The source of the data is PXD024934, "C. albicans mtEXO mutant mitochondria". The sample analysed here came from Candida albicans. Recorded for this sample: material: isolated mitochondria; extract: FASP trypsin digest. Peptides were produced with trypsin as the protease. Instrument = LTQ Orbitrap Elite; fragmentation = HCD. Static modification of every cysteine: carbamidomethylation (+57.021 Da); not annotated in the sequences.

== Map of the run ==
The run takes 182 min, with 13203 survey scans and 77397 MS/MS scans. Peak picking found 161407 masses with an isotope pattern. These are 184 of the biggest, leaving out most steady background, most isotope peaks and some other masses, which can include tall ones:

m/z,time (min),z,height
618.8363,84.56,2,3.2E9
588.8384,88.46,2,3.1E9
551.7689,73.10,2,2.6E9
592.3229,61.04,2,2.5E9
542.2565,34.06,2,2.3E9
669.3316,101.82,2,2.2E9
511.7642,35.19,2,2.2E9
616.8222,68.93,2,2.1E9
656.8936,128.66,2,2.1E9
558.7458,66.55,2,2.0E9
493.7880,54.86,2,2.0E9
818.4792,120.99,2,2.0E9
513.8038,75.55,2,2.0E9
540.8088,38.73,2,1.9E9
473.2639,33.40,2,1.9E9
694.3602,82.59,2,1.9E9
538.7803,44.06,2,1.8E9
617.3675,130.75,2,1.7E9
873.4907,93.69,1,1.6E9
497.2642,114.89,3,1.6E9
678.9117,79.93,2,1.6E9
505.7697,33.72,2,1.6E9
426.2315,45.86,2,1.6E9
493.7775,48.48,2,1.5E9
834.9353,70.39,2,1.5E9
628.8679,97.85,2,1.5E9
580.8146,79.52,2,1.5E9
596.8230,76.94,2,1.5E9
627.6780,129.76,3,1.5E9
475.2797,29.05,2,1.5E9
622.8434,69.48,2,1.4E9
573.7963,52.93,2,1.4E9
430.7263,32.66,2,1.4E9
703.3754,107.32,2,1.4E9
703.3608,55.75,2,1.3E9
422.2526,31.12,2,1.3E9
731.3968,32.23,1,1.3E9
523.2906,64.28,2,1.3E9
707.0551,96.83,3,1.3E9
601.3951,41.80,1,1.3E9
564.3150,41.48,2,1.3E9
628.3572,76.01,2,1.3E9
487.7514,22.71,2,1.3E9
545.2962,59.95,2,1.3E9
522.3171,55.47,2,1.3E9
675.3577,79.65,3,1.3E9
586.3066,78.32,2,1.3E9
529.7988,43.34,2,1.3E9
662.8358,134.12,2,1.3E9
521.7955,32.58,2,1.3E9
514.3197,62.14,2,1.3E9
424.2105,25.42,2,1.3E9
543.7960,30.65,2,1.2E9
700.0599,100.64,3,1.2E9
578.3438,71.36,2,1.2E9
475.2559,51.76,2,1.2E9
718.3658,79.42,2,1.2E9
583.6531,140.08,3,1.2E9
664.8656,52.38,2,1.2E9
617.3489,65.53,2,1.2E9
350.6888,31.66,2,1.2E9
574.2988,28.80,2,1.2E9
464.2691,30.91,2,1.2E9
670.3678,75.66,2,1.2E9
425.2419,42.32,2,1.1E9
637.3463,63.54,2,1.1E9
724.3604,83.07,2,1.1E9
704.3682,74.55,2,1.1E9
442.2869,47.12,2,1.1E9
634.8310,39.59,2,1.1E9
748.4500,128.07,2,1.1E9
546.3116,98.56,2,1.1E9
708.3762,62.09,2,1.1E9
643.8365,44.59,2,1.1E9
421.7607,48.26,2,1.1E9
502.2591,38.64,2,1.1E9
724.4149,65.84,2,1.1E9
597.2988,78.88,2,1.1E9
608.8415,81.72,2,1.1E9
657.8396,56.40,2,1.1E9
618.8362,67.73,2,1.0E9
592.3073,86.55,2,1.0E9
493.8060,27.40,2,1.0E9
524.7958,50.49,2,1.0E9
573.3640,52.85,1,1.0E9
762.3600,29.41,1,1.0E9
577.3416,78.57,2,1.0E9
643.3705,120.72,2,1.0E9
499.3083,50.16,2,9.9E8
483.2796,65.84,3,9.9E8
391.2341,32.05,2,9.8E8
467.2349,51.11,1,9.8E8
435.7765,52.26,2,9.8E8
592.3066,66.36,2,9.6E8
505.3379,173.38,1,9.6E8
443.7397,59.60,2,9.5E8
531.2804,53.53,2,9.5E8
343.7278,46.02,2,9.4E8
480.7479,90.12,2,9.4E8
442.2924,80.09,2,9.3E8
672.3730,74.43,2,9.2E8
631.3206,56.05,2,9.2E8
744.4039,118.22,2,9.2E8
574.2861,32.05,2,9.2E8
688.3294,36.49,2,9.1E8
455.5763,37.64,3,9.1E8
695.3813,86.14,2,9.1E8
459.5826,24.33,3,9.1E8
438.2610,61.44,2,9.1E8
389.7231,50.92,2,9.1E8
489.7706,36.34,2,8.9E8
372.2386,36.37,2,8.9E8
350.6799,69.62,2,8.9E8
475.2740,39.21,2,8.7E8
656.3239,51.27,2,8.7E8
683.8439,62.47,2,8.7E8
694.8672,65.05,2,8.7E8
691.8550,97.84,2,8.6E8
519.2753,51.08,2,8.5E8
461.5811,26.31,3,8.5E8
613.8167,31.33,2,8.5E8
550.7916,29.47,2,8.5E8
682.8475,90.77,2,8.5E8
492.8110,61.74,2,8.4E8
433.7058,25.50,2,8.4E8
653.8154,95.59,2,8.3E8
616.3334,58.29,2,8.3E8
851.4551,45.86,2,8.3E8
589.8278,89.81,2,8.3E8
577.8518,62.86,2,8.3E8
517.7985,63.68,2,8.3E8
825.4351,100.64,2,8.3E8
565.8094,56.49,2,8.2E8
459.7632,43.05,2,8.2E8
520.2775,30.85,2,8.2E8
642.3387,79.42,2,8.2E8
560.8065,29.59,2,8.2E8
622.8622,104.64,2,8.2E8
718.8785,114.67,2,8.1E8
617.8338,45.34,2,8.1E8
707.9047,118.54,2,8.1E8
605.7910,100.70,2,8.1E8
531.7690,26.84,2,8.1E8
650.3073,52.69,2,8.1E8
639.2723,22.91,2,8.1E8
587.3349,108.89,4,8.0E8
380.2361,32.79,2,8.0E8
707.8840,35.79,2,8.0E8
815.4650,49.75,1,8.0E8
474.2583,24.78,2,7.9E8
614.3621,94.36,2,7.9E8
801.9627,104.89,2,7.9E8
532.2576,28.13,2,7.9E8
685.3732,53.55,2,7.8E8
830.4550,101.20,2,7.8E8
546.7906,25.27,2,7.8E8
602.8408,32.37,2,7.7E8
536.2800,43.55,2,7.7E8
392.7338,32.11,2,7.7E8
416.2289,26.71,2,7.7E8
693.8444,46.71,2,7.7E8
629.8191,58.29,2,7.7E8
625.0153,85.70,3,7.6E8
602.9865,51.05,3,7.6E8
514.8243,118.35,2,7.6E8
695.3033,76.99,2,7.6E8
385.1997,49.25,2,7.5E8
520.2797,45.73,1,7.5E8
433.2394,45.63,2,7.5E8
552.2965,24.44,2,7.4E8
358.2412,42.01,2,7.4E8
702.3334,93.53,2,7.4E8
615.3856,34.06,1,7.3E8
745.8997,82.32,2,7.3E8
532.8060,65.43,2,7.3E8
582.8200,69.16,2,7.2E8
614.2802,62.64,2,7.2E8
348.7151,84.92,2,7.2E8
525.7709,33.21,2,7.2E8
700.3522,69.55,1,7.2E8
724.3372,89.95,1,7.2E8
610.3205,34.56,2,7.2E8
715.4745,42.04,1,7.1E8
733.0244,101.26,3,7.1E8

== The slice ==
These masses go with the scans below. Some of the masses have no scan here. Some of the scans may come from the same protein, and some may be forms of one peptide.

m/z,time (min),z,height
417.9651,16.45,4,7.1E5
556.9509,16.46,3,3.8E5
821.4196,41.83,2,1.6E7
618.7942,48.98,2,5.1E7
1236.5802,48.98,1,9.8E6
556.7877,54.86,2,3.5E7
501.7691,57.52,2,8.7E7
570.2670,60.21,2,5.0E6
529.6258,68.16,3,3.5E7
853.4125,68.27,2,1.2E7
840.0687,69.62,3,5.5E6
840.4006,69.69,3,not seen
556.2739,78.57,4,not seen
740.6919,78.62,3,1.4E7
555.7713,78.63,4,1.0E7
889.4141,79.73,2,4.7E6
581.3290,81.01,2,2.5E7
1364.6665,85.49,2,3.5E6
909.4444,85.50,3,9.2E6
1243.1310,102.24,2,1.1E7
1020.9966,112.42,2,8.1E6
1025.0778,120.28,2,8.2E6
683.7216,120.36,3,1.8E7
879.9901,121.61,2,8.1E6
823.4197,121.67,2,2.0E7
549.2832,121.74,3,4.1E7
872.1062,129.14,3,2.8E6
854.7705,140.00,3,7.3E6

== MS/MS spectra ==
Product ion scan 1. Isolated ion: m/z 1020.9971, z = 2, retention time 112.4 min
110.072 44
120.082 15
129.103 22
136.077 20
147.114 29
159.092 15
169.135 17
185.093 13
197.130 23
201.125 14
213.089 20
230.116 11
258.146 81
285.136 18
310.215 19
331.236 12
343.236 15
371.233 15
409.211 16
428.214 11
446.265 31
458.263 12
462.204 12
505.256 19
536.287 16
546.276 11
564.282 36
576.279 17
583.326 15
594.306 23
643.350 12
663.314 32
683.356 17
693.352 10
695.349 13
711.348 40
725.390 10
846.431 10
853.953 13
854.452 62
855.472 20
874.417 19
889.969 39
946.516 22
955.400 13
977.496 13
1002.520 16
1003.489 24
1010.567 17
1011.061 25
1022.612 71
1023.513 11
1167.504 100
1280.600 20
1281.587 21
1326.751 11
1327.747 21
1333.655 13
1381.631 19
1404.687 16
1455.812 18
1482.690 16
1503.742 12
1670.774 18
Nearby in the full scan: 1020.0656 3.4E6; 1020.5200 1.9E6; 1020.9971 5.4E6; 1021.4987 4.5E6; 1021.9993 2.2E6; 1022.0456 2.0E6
Peptide: SGLISTTTLPDYESAGWDK 99%
Source protein: 3-oxoacyl-[acyl-carrier-protein] synthase (CEM1, Q5ANC6)
Fragment matches: 129.103 y1-H2O, 136.077 imm. Y, 147.114 y1, 159.092 imm. W, 258.146 b3, 343.236 a4, 371.233 b4, 458.263 b5, 576.279 y5, 663.314 y6, 977.496 y18^2, 1167.504 y10, 1280.600 y11, 1381.631 y12, 1482.690 y13, 1670.774 y15

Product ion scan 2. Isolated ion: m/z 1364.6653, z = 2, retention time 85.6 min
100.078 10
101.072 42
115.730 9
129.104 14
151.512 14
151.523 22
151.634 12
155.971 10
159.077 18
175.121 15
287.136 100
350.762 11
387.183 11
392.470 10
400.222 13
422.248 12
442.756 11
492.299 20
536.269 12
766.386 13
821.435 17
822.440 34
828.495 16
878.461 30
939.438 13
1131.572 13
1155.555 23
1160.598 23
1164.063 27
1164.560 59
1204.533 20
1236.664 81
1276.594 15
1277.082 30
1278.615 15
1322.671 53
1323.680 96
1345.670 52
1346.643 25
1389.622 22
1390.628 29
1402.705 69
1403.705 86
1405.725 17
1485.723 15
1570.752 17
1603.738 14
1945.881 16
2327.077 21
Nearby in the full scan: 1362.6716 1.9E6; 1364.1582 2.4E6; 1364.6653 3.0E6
Peptide: TGQIPATLNLDNVGQHEGDEQSQFK with an M+2 precursor 80%; TGQIPATLNLDN(+0.98)VGQHEGDEQSQFK with an M+1 precursor 10%
The 1 Da shift has two readings: isotope or deamidation.
Source protein: 3-oxoacyl-[acyl-carrier-protein] synthase (CEM1, Q5ANC6)
Fragment matches (first sequence): 101.072 imm. Q, 129.104 y1-H2O, 159.077 b2, 287.136 b3, 400.222 b4, 422.248 y3, 766.386 y6, 821.435 b16-H2O^2, 878.461 b9-H2O, 1155.555 y21-NH3^2, 1164.063 y21^2, 1164.560 y21^2 13C, 1204.533 y10, 1389.622 y12, 1390.628 y12 13C, 2327.077 y21

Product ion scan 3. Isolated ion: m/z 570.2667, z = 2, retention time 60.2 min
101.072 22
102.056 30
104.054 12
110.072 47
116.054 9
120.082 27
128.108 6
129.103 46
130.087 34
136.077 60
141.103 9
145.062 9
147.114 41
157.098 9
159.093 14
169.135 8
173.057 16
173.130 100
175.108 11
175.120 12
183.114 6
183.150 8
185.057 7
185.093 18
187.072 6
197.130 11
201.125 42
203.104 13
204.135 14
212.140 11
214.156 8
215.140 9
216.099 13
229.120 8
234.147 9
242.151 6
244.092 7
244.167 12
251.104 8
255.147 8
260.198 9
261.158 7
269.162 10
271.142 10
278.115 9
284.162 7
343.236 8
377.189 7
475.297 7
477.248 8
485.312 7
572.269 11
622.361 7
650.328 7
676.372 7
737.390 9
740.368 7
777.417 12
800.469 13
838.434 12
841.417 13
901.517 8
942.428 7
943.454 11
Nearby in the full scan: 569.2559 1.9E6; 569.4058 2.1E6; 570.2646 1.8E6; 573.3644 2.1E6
Peptide: DGETDFTNLK 99%
Source protein: Crd2p (CRD2, A0A1D8PL78)
Fragment matches: 102.056 imm. E, 120.082 imm. F, 129.103 y1-H2O, 130.087 y1-NH3, 145.062 a2, 147.114 y1, 173.057 b2, 260.198 y2, 475.297 y4, 622.361 y5, 737.390 y6, 838.434 y7

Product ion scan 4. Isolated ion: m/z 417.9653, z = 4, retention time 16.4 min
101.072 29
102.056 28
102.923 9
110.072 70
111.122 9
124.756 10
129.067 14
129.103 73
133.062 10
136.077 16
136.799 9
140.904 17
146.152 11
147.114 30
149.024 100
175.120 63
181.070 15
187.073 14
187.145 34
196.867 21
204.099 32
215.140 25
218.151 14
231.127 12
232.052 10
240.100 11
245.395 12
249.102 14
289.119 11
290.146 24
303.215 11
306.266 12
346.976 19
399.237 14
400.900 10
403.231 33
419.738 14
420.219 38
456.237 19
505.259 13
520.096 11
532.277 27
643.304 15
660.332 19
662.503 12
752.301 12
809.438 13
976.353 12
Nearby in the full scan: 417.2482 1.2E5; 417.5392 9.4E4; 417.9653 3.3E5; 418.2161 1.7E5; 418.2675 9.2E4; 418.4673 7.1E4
Peptide: TKHEEQQKQEIDR 90%
Source protein: Assembly factor CBP4 (CBP4, Q59QC6)
Fragment matches: 101.072 imm. Q, 102.056 imm. E, 110.072 imm. H, 175.120 y1, 290.146 y2, 403.231 y3, 505.259 b8^2, 532.277 y4, 643.304 y5-NH3, 660.332 y5

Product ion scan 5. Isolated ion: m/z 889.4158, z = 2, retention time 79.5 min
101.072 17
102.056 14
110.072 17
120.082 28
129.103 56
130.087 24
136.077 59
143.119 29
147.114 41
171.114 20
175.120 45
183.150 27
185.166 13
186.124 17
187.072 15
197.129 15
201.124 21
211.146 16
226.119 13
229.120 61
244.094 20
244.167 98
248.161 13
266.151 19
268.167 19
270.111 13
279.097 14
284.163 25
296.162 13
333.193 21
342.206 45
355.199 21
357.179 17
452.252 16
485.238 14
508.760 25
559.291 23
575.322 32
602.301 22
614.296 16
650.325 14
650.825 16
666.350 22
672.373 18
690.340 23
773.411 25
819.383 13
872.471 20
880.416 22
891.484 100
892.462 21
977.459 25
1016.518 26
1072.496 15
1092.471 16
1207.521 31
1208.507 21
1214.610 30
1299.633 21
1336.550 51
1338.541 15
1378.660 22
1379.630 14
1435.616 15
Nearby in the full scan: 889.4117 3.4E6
Peptide: LDLVEDDSAEDGETLR with an M+1 precursor 99%
Source protein: Rab family GTPase (VPS21, Q59X89)
Fragment matches: 102.056 imm. E, 175.120 y1, 201.124 a2, 229.120 b2, 342.206 b3, 575.322 y5, 690.340 y6, 819.383 y7, 880.416 p-NH3^2, 977.459 y9, 1092.471 y10, 1207.521 y11, 1336.550 y12, 1435.616 y13

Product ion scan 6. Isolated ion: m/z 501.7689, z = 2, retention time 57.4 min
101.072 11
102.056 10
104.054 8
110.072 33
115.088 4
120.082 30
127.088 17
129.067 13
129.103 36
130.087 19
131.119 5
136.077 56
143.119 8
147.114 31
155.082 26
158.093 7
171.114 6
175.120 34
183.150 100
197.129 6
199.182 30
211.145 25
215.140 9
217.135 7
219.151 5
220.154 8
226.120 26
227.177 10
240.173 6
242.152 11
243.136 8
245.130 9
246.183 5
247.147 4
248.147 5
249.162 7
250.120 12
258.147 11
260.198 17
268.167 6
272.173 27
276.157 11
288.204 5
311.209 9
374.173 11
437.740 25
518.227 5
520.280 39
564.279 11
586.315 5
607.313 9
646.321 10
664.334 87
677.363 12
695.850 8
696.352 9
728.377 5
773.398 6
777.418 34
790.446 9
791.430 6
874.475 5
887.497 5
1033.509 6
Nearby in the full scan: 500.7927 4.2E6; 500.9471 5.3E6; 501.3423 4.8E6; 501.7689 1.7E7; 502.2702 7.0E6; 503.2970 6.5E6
Peptide: AGPIGSPFEK 99%
Source protein: Assembly factor CBP4 (CBP4, Q59QC6)
Fragment matches: 101.072 a2, 102.056 imm. E, 120.082 imm. F, 129.067 b2, 129.103 y1-H2O, 130.087 y1-NH3, 147.114 y1, 226.120 b3, 258.147 y2-H2O, 268.167 internal GPI, 276.157 y2, 374.173 internal PFE, 437.740 y8^2, 520.280 y4, 607.313 y5, 646.321 y6-H2O, 664.334 y6, 777.418 y7, 874.475 y8

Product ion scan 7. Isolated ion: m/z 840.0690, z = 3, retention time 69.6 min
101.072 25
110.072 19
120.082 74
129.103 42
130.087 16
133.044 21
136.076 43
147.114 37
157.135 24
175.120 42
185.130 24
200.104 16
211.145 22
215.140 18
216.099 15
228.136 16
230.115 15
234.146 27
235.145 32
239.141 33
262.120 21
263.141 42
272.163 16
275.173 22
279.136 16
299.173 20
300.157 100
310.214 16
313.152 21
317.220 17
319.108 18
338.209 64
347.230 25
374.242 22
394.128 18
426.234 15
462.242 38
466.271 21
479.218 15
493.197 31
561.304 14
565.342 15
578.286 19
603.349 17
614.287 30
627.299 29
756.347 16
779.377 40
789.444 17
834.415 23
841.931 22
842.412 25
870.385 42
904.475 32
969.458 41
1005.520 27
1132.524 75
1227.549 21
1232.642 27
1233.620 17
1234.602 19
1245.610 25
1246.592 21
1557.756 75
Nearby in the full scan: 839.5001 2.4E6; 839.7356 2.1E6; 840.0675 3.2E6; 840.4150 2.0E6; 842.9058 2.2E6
Peptide: ADIITGCTQPSQIYVNESNNHR with an M+1 precursor 90%
Source protein: Nuclear protein localization protein 4 (NPL4, Q5AA50)
Fragment matches: 101.072 imm. Q, 110.072 imm. H, 133.044 imm. C(cam), 136.076 imm. Y, 175.120 y1, 262.120 y4-NH3^2, 272.163 a3, 300.157 b3, 313.152 internal QPS, 319.108 internal TGC, 627.299 y5, 756.347 y6, 779.377 y13^2, 834.415 y14-H2O^2, 870.385 y7, 969.458 y8, 1132.524 y9, 1245.610 y10, 1557.756 y13

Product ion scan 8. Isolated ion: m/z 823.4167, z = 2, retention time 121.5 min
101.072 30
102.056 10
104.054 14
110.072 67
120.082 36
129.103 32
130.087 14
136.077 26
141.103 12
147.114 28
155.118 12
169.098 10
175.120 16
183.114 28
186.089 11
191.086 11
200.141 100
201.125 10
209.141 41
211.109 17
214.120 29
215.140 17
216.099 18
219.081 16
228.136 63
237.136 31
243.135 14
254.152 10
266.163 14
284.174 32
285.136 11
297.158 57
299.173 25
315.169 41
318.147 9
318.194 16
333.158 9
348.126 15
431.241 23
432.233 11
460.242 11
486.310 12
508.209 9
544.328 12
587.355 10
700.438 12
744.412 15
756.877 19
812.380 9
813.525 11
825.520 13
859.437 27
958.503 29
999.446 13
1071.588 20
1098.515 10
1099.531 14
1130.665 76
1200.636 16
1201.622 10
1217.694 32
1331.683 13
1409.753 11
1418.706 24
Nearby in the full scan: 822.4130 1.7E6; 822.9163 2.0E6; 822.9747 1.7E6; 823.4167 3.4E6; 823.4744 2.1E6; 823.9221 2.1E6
Peptide: NLSMELVDAELFHK 90%
Source protein: Assembly factor CBP4 (CBP4, Q59QC6)
Fragment matches: 102.056 imm. E, 104.054 imm. M, 110.072 imm. H, 120.082 imm. F, 129.103 y1-H2O, 130.087 y1-NH3, 147.114 y1, 183.114 internal LS-H2O, 191.086 internal SM-CO, 200.141 a2, 201.125 internal LS, 211.109 b2-NH3, 215.140 internal EL-CO, 219.081 internal SM, 228.136 b2, 243.135 internal EL, 266.163 y2-H2O, 284.174 y2, 285.136 internal FH, 297.158 b3-H2O, 315.169 b3, 348.126 internal SME, 431.241 y3, 544.328 y4, 744.412 y6, 859.437 y7, 958.503 y8, 1071.588 y9, 1200.636 y10, 1331.683 y11, 1418.706 y12
Likely interfering peptide: VNTLSPGYILTPLTR, 2+, precursor 822.97. Ions: 175.120 y1, 214.120 b2, 486.310 y4, 587.355 y5, 700.438 y6, 813.525 y7, 1130.665 y10, 1217.694 y11

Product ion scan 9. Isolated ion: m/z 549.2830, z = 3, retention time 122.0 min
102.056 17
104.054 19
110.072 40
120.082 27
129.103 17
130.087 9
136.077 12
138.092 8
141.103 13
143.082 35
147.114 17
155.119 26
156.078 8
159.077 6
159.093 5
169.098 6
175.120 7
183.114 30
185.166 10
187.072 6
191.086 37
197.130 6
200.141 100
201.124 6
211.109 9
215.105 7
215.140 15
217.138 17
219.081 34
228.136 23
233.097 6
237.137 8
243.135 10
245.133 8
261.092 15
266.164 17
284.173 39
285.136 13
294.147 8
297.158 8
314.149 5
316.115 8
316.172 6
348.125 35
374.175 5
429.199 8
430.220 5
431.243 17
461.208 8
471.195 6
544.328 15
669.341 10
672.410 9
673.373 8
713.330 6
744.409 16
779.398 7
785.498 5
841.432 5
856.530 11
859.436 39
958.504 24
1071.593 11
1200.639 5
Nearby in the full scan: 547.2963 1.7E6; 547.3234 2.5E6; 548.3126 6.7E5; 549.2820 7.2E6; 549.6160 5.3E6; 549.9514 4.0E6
The same neutral mass as scan 8, in a different charge state. Shared peaks include scan 8's y2, y3, y4, y6, y7, y8, y9 and y10.
Peptide: NLSMELVDAELFHK 99%
Source protein: Assembly factor CBP4 (CBP4, Q59QC6)
Fragment matches: 102.056 imm. E, 104.054 imm. M, 110.072 imm. H, 120.082 imm. F, 129.103 y1-H2O, 130.087 y1-NH3, 147.114 y1, 159.077 internal DA-CO, 183.114 internal LS-H2O, 187.072 internal DA, 191.086 internal SM-CO, 200.141 a2, 201.124 internal LS, 211.109 b2-NH3, 215.105 internal VD, 215.140 internal EL-CO, 219.081 internal SM, 228.136 b2, 233.097 internal ME-CO, 243.135 internal EL, 261.092 internal ME, 266.164 y2-H2O, 284.173 y2, 285.136 internal FH, 297.158 b3-H2O, 316.115 internal DAE, 348.125 internal SME, 374.175 internal MEL, 429.199 internal DAEL, 430.220 y7^2, 431.243 y3, 461.208 internal LSME, 544.328 y4, 673.373 y5, 744.409 y6, 841.432 y7-H2O, 859.436 y7, 958.504 y8, 1071.593 y9, 1200.639 y10

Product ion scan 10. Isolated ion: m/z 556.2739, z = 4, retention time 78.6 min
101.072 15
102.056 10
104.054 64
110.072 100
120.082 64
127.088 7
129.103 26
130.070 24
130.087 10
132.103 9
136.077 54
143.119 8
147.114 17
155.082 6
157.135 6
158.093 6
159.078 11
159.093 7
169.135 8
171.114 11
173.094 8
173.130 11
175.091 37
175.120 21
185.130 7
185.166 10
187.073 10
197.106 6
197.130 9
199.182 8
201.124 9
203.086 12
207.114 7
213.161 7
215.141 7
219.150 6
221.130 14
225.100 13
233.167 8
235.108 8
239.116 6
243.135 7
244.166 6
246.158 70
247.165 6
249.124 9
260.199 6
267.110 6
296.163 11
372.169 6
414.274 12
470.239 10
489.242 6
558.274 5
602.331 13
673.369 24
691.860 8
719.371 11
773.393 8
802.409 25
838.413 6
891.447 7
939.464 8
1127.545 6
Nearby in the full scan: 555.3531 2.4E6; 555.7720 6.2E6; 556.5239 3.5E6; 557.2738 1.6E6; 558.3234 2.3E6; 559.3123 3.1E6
Peptide: MATFSHYALASTHEALQDAR with an M+2 precursor 99%
Source protein: 3-oxoacyl-[acyl-carrier-protein] synthase (CEM1, Q5ANC6)
Fragment matches: 101.072 imm. Q, 102.056 imm. E, 104.054 imm. M, 110.072 imm. H, 120.082 imm. F, 136.077 imm. Y, 155.082 internal AT-H2O, 157.135 internal AL-CO, 158.093 y1-NH3, 159.078 internal AS, 173.094 internal AT, 175.091 a2, 175.120 y1, 185.130 internal AL, 187.073 internal DA, 197.106 internal SH-CO, 203.086 b2, 207.114 internal FS-CO, 221.130 internal TF-CO, 225.100 internal SH, 235.108 internal FS, 239.116 internal TH, 246.158 y2, 249.124 internal TF, 267.110 internal HE, 372.169 internal FSH, 470.239 y8^2, 489.242 y4, 602.331 y5, 673.369 y6, 691.860 y13^2, 773.393 y14^2, 802.409 y7, 939.464 y8, 1127.545 y10

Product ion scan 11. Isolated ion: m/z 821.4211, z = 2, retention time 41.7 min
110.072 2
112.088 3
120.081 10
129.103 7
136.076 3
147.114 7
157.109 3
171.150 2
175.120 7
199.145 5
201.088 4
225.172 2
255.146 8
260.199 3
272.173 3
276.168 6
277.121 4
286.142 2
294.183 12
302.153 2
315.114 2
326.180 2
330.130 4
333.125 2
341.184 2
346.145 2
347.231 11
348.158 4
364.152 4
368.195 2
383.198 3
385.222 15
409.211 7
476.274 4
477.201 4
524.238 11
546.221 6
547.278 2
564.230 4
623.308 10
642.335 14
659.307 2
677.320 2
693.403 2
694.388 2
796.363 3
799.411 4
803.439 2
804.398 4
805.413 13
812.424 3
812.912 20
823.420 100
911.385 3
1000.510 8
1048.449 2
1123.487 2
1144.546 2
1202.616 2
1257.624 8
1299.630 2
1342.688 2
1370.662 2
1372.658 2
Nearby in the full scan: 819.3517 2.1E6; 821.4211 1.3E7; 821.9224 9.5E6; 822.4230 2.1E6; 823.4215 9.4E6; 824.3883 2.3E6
Peptide: RIDLTANTDNANAPR 99%
Source protein: Rab family GTPase (VPS21, Q59X89)
Fragment matches: 112.088 imm. R-NH3, 157.109 y1-H2O, 175.120 y1, 255.146 y2-NH3, 272.173 y2, 368.195 b3-NH3, 385.222 b3, 642.335 y6, 677.320 b13-NH3^2, 812.424 p-H2O^2, 812.912 p-NH3^2, 1000.510 b9, 1144.546 y11, 1257.624 y12, 1299.630 b12, 1370.662 b13, 1372.658 y13

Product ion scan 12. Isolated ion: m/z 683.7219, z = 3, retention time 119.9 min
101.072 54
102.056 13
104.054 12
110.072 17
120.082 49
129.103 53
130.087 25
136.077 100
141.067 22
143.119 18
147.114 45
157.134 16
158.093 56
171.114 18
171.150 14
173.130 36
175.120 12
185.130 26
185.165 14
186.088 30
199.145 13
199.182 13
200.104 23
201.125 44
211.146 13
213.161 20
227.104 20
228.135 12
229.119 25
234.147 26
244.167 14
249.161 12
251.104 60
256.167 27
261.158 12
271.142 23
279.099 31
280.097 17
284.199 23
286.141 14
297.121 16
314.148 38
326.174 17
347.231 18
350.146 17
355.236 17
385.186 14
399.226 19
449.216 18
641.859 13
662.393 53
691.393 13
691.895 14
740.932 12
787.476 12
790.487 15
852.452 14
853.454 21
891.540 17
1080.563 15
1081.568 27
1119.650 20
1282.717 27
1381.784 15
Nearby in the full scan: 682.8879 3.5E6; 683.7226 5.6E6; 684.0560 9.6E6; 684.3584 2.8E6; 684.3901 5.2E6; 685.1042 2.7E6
Peptide: NAQAAIVVYDITKPASFIK 99%
Source protein: Rab family GTPase (VPS21, Q59X89)
Fragment matches: 101.072 imm. Q, 120.082 imm. F, 129.103 y1-H2O, 130.087 y1-NH3, 136.077 imm. Y, 147.114 y1, 158.093 a2, 186.088 b2, 256.167 internal AAI, 271.142 internal AQA, 297.121 b3-NH3, 314.148 b3, 355.236 internal AAIV, 385.186 b4, 641.859 y11^2, 662.393 y6, 691.393 y12^2, 691.895 y12^2 13C, 740.932 y13^2, 790.487 y7, 891.540 y8, 1119.650 y10, 1282.717 y11, 1381.784 y12
Likely interfering peptide: LGIDINDYIISK, 2+, precursor 682.38. Ions: 171.114 b2, 234.147 y2, 284.199 b3, 347.231 y3, 399.226 b4, 852.452 y7, 1080.563 y9

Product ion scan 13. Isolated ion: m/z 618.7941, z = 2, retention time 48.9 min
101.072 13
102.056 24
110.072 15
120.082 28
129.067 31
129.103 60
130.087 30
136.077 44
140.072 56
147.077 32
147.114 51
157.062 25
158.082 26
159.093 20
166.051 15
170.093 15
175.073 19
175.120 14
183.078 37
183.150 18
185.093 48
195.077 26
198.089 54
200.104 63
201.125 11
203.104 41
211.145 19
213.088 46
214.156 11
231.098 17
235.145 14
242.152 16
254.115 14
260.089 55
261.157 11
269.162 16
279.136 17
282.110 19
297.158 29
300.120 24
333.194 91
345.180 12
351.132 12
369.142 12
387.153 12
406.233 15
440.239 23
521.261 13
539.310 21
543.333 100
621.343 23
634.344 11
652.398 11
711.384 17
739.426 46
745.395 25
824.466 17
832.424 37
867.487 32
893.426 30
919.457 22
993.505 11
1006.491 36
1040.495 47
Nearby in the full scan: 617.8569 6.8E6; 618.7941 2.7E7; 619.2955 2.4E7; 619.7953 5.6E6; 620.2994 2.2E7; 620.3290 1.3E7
Peptide: ETSSSSDPIWK 99%
Source protein: Assembly factor CBP4 (CBP4, Q59QC6)
Fragment matches: 102.056 a1, 129.103 y1-H2O, 130.087 y1-NH3, 147.114 y1, 159.093 imm. W, 203.104 a2, 213.088 b2-H2O, 231.098 b2, 300.120 b3-H2O, 333.194 y2, 387.153 b4-H2O, 543.333 y4, 745.395 y6, 832.424 y7, 919.457 y8, 1006.491 y9

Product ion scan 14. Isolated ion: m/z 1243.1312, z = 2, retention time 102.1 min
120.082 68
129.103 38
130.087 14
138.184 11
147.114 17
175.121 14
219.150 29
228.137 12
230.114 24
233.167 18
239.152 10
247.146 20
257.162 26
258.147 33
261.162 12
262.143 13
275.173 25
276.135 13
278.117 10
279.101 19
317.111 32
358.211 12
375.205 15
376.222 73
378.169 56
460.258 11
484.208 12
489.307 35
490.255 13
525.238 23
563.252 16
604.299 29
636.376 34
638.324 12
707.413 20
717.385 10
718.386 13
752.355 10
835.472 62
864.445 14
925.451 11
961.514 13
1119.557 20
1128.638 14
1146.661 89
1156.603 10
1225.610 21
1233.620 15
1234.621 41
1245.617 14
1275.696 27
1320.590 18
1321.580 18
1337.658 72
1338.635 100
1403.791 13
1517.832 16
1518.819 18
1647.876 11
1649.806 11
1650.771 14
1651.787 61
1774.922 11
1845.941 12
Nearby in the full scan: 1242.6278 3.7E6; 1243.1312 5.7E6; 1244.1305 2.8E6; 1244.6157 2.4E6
Peptide: FVSNDFQENKEPTIGAAFLTQK with an M+1 precursor 99%
Source protein: Rab family GTPase (VPS21, Q59X89)
Fragment matches: 120.082 imm. F, 129.103 y1-H2O, 130.087 y1-NH3, 147.114 y1, 219.150 a2, 230.114 internal TQ, 233.167 internal FL-CO, 247.146 b2, 257.162 y2-H2O, 258.147 y2-NH3, 261.162 internal FL, 275.173 y2, 276.135 internal FQ, 317.111 internal SND, 358.211 y3-H2O, 376.222 y3, 489.307 y4, 563.252 b5, 636.376 y5, 707.413 y6, 835.472 y8, 961.514 y17^2, 1119.557 y20^2, 1128.638 y11-H2O, 1146.661 y11, 1233.620 p-H2O^2, 1275.696 y12, 1320.590 b11-H2O, 1321.580 b11-NH3, 1403.791 y13, 1517.832 y14, 1649.806 b14, 1774.922 y16

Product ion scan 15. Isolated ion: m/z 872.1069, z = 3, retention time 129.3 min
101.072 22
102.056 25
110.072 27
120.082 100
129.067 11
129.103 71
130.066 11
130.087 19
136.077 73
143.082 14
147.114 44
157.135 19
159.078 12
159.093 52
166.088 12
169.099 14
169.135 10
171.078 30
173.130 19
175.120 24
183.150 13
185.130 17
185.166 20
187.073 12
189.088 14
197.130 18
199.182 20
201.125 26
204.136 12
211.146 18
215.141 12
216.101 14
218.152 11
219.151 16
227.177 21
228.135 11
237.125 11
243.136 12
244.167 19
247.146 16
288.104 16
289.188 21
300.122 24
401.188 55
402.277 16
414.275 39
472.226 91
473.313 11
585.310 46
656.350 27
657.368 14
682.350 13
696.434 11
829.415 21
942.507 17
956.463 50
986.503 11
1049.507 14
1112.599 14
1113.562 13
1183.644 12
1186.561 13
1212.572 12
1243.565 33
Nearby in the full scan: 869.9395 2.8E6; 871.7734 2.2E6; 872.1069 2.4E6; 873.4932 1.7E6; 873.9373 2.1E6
Peptide: KVSVEEGQSLADEEGLLFFETSAK with an M+1 precursor 90%
Source protein: Rab family GTPase (VPS21, Q59X89)
Fragment matches: 101.072 imm. Q, 102.056 imm. E, 120.082 imm. F, 129.103 y1-H2O, 130.087 y1-NH3, 147.114 y1, 201.125 y2-NH3, 211.146 b2-NH3, 218.152 y2, 414.275 b4, 682.350 y6, 829.415 y7, 942.507 y8, 1112.599 y10

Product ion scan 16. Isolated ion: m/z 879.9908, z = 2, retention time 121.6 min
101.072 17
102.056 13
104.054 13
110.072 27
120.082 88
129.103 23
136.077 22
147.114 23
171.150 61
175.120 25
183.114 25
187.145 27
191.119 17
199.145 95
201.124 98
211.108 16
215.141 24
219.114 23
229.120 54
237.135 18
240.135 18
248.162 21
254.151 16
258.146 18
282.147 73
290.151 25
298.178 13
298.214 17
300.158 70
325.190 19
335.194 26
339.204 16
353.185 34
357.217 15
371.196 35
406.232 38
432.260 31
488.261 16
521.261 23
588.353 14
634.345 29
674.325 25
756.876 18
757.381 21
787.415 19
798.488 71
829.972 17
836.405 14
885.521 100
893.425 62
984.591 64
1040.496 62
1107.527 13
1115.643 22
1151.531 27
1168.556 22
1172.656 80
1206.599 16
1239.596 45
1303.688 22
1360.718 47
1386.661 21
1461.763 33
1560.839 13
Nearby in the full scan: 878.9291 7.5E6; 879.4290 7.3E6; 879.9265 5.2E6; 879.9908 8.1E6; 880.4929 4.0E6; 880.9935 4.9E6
Peptide: VVVTGMGMVSPLGVGLSR 99%
Source protein: 3-oxoacyl-[acyl-carrier-protein] synthase (CEM1, Q5ANC6)
Fragment matches: 104.054 imm. M, 171.150 a2, 175.120 y1, 199.145 b2, 240.135 internal VTG-H2O, 258.146 internal VTG, 298.178 internal SPL, 298.214 b3, 357.217 internal VVTG, 432.260 y4, 588.353 y6, 757.381 b8-H2O, 798.488 y8, 885.521 y9, 984.591 y10, 1172.656 y12, 1303.688 y13, 1360.718 y14, 1461.763 y15, 1560.839 y16

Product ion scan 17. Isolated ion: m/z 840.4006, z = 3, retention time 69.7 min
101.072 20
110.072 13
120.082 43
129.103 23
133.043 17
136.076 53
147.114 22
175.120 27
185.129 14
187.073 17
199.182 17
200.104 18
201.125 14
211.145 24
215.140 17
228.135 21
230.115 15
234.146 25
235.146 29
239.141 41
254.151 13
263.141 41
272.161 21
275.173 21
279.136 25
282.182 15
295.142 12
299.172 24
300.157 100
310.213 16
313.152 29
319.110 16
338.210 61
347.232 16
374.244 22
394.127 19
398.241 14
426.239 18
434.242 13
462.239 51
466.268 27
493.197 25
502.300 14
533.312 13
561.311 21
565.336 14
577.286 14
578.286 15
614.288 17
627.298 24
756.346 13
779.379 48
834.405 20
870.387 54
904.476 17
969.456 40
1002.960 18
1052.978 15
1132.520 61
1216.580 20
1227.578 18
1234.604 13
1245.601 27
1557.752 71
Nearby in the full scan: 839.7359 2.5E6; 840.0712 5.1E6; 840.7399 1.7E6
Peptide: ADIITGCTQPSQIYVNESNNHR with an M+2 precursor 90%; ADIITGCTQ(+0.98)PSQIYVNESNNHR with an M+1 precursor 10%
The 1 Da shift has two readings: isotope or deamidation.
Source protein: Nuclear protein localization protein 4 (NPL4, Q5AA50)
Fragment matches (first sequence): 101.072 imm. Q, 110.072 imm. H, 133.043 imm. C(cam), 136.076 imm. Y, 175.120 y1, 187.073 b2, 272.161 a3, 295.142 internal QPS-H2O, 300.157 b3, 313.152 internal QPS, 319.110 internal TGC, 426.239 internal PSQI, 627.298 y5, 756.346 y6, 779.379 y13^2, 834.405 y14-H2O^2, 870.387 y7, 969.456 y8, 1052.978 y18^2, 1132.520 y9, 1245.601 y10, 1557.752 y13

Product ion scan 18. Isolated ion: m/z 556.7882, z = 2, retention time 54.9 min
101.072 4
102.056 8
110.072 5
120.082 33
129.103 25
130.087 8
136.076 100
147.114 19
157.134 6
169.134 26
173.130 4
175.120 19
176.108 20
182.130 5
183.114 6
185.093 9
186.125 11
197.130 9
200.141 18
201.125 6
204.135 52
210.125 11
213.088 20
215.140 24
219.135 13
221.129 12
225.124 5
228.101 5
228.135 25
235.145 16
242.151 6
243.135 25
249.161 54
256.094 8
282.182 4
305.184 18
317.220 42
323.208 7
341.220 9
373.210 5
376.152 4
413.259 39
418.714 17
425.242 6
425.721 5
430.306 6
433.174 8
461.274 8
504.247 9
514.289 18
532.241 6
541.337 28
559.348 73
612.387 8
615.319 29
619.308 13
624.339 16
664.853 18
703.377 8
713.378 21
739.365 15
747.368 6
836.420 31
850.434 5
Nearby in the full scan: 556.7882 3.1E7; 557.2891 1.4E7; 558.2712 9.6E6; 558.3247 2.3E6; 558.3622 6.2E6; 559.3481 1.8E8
Peptide: YVPDIQYSK 25%
Source protein: Nuclear protein localization protein 4 (NPL4, Q5AA50), if the peptide is right
Fragment matches: 101.072 imm. Q, 129.103 y1-H2O, 130.087 y1-NH3, 136.076 imm. Y, 147.114 y1, 235.145 a2, 425.721 y7^2, 850.434 y7

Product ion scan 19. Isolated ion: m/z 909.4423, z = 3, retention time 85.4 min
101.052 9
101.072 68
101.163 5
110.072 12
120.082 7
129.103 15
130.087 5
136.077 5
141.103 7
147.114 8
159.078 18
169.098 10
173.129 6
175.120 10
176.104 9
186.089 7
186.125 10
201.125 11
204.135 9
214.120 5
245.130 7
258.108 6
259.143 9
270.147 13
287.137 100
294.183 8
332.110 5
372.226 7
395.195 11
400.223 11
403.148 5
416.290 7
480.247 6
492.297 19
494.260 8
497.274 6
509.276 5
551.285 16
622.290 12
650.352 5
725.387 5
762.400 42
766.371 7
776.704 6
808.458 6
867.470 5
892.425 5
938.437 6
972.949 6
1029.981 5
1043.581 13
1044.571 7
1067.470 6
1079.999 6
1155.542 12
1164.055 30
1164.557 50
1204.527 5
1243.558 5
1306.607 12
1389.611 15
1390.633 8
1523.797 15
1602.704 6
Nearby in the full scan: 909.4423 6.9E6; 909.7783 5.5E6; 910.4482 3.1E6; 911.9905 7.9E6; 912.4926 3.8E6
Peptide: TGQIPATLNLDNVGQHEGDEQSQFK 99%
Source protein: 3-oxoacyl-[acyl-carrier-protein] synthase (CEM1, Q5ANC6)
Fragment matches: 101.072 imm. Q, 110.072 imm. H, 120.082 imm. F, 129.103 y1-H2O, 130.087 y1-NH3, 147.114 y1, 159.078 b2, 259.143 a3, 270.147 internal PAT, 287.137 b3, 294.183 y2, 372.226 a4, 400.223 b4, 480.247 b5-NH3, 497.274 b5, 509.276 y4, 551.285 b6-NH3, 766.371 y6, 938.437 y8, 972.949 y17^2, 1067.470 y9, 1079.999 y19^2, 1155.542 y21-NH3^2, 1164.055 y21^2, 1164.557 y21^2 13C, 1204.527 y10, 1389.611 y12, 1602.704 y14

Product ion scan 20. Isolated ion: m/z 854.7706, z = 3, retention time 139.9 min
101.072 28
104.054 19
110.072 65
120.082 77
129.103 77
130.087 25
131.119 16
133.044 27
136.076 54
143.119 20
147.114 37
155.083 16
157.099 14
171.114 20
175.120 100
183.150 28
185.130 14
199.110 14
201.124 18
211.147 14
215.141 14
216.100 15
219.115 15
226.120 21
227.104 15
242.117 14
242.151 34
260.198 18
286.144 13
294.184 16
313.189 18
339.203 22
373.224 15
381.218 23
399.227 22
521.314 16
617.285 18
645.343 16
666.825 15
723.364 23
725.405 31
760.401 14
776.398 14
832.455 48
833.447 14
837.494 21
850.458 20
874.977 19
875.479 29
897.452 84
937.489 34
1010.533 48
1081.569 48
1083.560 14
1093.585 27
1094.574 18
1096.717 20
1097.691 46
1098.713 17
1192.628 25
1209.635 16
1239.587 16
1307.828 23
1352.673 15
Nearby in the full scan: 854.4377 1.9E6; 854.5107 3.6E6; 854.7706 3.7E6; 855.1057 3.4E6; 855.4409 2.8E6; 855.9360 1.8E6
Peptide: GPLHSVSTACATGLQAIGDGFNFLK with an M+1 precursor 90%
Source protein: 3-oxoacyl-[acyl-carrier-protein] synthase (CEM1, Q5ANC6)
Fragment matches: 101.072 imm. Q, 110.072 imm. H, 120.082 imm. F, 129.103 y1-H2O, 130.087 y1-NH3, 133.044 imm. C(cam), 147.114 y1, 155.083 b2, 242.151 internal AIG, 260.198 y2, 286.144 internal IGD, 313.189 internal LQA, 521.314 y4, 725.405 y6, 897.452 y8, 1010.533 y9, 1081.569 y10, 1209.635 y11, 1239.587 b13, 1352.673 b14

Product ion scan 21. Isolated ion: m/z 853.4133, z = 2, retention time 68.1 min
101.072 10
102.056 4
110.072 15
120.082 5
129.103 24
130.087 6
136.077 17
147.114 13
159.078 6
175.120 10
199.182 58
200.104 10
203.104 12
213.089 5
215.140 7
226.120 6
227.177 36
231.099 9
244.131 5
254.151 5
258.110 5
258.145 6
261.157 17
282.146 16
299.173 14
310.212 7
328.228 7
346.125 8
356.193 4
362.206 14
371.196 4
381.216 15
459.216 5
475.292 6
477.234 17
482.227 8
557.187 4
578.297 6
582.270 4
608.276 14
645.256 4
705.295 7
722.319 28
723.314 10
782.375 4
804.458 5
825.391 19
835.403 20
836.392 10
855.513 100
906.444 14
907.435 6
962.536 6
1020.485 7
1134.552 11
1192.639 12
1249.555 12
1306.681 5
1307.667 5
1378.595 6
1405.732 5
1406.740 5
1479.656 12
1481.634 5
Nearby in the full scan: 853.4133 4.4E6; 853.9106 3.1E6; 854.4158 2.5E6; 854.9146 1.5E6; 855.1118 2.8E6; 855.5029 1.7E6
Peptide: LLTEDNNALNMDTNK 99%
Source protein: 3-oxoacyl-[acyl-carrier-protein] synthase (CEM1, Q5ANC6)
Fragment matches: 102.056 imm. E, 129.103 y1-H2O, 130.087 y1-NH3, 147.114 y1, 199.182 a2, 203.104 internal TE-CO, 213.089 internal TE-H2O, 215.140 internal LT, 227.177 b2, 231.099 internal TE, 244.131 y2-NH3, 261.157 y2, 299.173 internal NAL, 310.212 b3-H2O, 328.228 b3, 346.125 internal TED, 362.206 y3, 477.234 y4, 608.276 y5, 705.295 y6-NH3, 722.319 y6, 782.375 b7-H2O, 835.403 y7, 906.444 y8, 1020.485 y9, 1249.555 y11, 1378.595 y12, 1479.656 y13

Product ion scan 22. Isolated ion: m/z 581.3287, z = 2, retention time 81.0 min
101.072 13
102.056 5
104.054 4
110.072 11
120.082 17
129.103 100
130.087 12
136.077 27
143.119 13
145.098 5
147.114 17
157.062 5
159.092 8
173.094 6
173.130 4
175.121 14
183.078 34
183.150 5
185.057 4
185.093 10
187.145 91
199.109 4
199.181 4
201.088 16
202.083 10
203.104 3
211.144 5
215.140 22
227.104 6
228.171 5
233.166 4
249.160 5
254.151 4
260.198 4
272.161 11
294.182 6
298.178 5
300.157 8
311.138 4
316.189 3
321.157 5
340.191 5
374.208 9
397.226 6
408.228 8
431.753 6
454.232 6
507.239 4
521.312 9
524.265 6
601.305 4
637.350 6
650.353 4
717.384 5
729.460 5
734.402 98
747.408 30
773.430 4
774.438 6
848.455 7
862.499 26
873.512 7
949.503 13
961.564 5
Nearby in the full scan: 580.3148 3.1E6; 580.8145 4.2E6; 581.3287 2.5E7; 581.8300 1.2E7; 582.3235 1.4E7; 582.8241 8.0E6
Peptide: (+42.01)-SAVKPLWYR 99%
Source protein: Assembly factor CBP4 (CBP4, Q59QC6)
Fragment matches: 102.056 a1, 136.077 imm. Y, 159.092 imm. W, 173.094 a2, 175.121 y1, 183.078 b2-H2O, 201.088 b2, 254.151 b5-H2O^2, 272.161 a3, 300.157 b3, 321.157 y2-NH3, 397.226 internal PLW, 431.753 y6^2, 507.239 y3-NH3, 524.265 y3, 637.350 y4, 734.402 y5, 862.499 y6, 961.564 y7

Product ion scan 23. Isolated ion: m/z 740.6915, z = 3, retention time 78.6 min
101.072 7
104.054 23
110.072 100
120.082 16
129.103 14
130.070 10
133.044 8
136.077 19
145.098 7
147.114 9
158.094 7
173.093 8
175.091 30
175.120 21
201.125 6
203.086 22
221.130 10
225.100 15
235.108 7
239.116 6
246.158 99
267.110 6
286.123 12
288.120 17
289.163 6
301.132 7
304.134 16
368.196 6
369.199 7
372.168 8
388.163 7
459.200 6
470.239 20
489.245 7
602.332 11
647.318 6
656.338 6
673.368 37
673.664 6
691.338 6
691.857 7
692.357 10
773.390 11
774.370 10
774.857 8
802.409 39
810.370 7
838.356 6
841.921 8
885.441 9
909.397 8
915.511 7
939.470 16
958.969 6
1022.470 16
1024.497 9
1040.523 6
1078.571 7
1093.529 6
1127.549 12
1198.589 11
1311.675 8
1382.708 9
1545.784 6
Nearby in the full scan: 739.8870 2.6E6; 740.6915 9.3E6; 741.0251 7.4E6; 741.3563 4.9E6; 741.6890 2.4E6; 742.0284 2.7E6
Peptide: MATFSHYALASTHEALQDAR 99%
Source protein: 3-oxoacyl-[acyl-carrier-protein] synthase (CEM1, Q5ANC6)
Fragment matches: 101.072 imm. Q, 104.054 imm. M, 110.072 imm. H, 120.082 imm. F, 136.077 imm. Y, 145.098 internal AT-CO, 158.094 y1-NH3, 173.093 internal AT, 175.091 a2, 175.120 y1, 203.086 b2, 225.100 internal SH, 235.108 internal FS, 239.116 internal TH, 246.158 y2, 267.110 internal HE, 286.123 b3-H2O, 301.132 internal HY, 304.134 b3, 372.168 internal FSH, 388.163 internal SHY, 459.200 internal SHYA, 470.239 y8^2, 489.245 y4, 602.332 y5, 656.338 y12^2, 673.368 y6, 691.857 y13^2, 692.357 y13^2 13C, 773.390 y14^2, 802.409 y7, 810.370 a7, 838.356 b7, 841.921 y15^2, 885.441 y16^2, 909.397 b8, 939.470 y8, 958.969 y17^2, 1040.523 y9, 1093.529 b10, 1127.549 y10, 1198.589 y11, 1311.675 y12, 1382.708 y13, 1545.784 y14

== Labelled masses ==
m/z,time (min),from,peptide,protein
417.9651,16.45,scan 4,TKHEEQQKQEIDR,CBP4
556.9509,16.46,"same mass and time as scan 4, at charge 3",TKHEEQQKQEIDR,CBP4
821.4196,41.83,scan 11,RIDLTANTDNANAPR,VPS21
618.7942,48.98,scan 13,ETSSSSDPIWK,CBP4
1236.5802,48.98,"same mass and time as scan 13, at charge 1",ETSSSSDPIWK,CBP4
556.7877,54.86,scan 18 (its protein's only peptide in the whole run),YVPDIQYSK (only a guess),"NPL4, if the peptide is right (rests on one peptide)"
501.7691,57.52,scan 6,AGPIGSPFEK,CBP4
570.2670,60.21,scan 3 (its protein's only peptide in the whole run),DGETDFTNLK,CRD2 (rests on one peptide)
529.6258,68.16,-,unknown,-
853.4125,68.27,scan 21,LLTEDNNALNMDTNK,CEM1
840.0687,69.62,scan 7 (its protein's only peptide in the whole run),ADIITGCTQPSQIYVNESNNHR with an M+1 precursor,NPL4 (rests on one peptide)
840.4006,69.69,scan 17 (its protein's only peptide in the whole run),ADIITGCTQPSQIYVNESNNHR with an M+2 precursor,NPL4 (rests on one peptide)
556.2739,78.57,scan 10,MATFSHYALASTHEALQDAR with an M+2 precursor,CEM1
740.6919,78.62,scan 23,MATFSHYALASTHEALQDAR,CEM1
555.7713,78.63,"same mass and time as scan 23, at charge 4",MATFSHYALASTHEALQDAR,CEM1
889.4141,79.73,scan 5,LDLVEDDSAEDGETLR with an M+1 precursor,VPS21
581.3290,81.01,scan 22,(+42.01)-SAVKPLWYR,CBP4
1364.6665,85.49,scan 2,TGQIPATLNLDNVGQHEGDEQSQFK with an M+2 precursor (uncertain),CEM1
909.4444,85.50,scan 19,TGQIPATLNLDNVGQHEGDEQSQFK,CEM1
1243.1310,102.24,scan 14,FVSNDFQENKEPTIGAAFLTQK with an M+1 precursor,VPS21
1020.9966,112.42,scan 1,SGLISTTTLPDYESAGWDK,CEM1
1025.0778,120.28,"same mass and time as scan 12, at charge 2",NAQAAIVVYDITKPASFIK,VPS21
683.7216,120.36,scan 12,NAQAAIVVYDITKPASFIK,VPS21
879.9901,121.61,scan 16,VVVTGMGMVSPLGVGLSR,CEM1
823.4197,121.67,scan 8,NLSMELVDAELFHK,CBP4
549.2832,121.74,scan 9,NLSMELVDAELFHK,CBP4
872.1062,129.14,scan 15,KVSVEEGQSLADEEGLLFFETSAK with an M+1 precursor,VPS21
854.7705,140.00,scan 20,GPLHSVSTACATGLQAIGDGFNFLK with an M+1 precursor,CEM1

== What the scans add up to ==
- Scans 1, 2, 10, 16, 19, 20, 21 and 23: 6 peptides of 3-oxoacyl-[acyl-carrier-protein] synthase (CEM1, Q5ANC6). These scans cover residues 4-21, 31-49, 82-116, 171-195 and 380-404 of its 441 residues.
- Scans 4, 6, 8, 9, 13 and 22: 5 peptides of Assembly factor CBP4 (CBP4, Q59QC6). These scans cover residues 2-10, 71-91 and 95-121 of its 144 residues.
- Scans 5, 11, 12, 14 and 15: 5 peptides of Rab family GTPase (VPS21, Q59X89). These scans cover residues 30-51, 82-100, 125-164 and 198-212 of its 216 residues.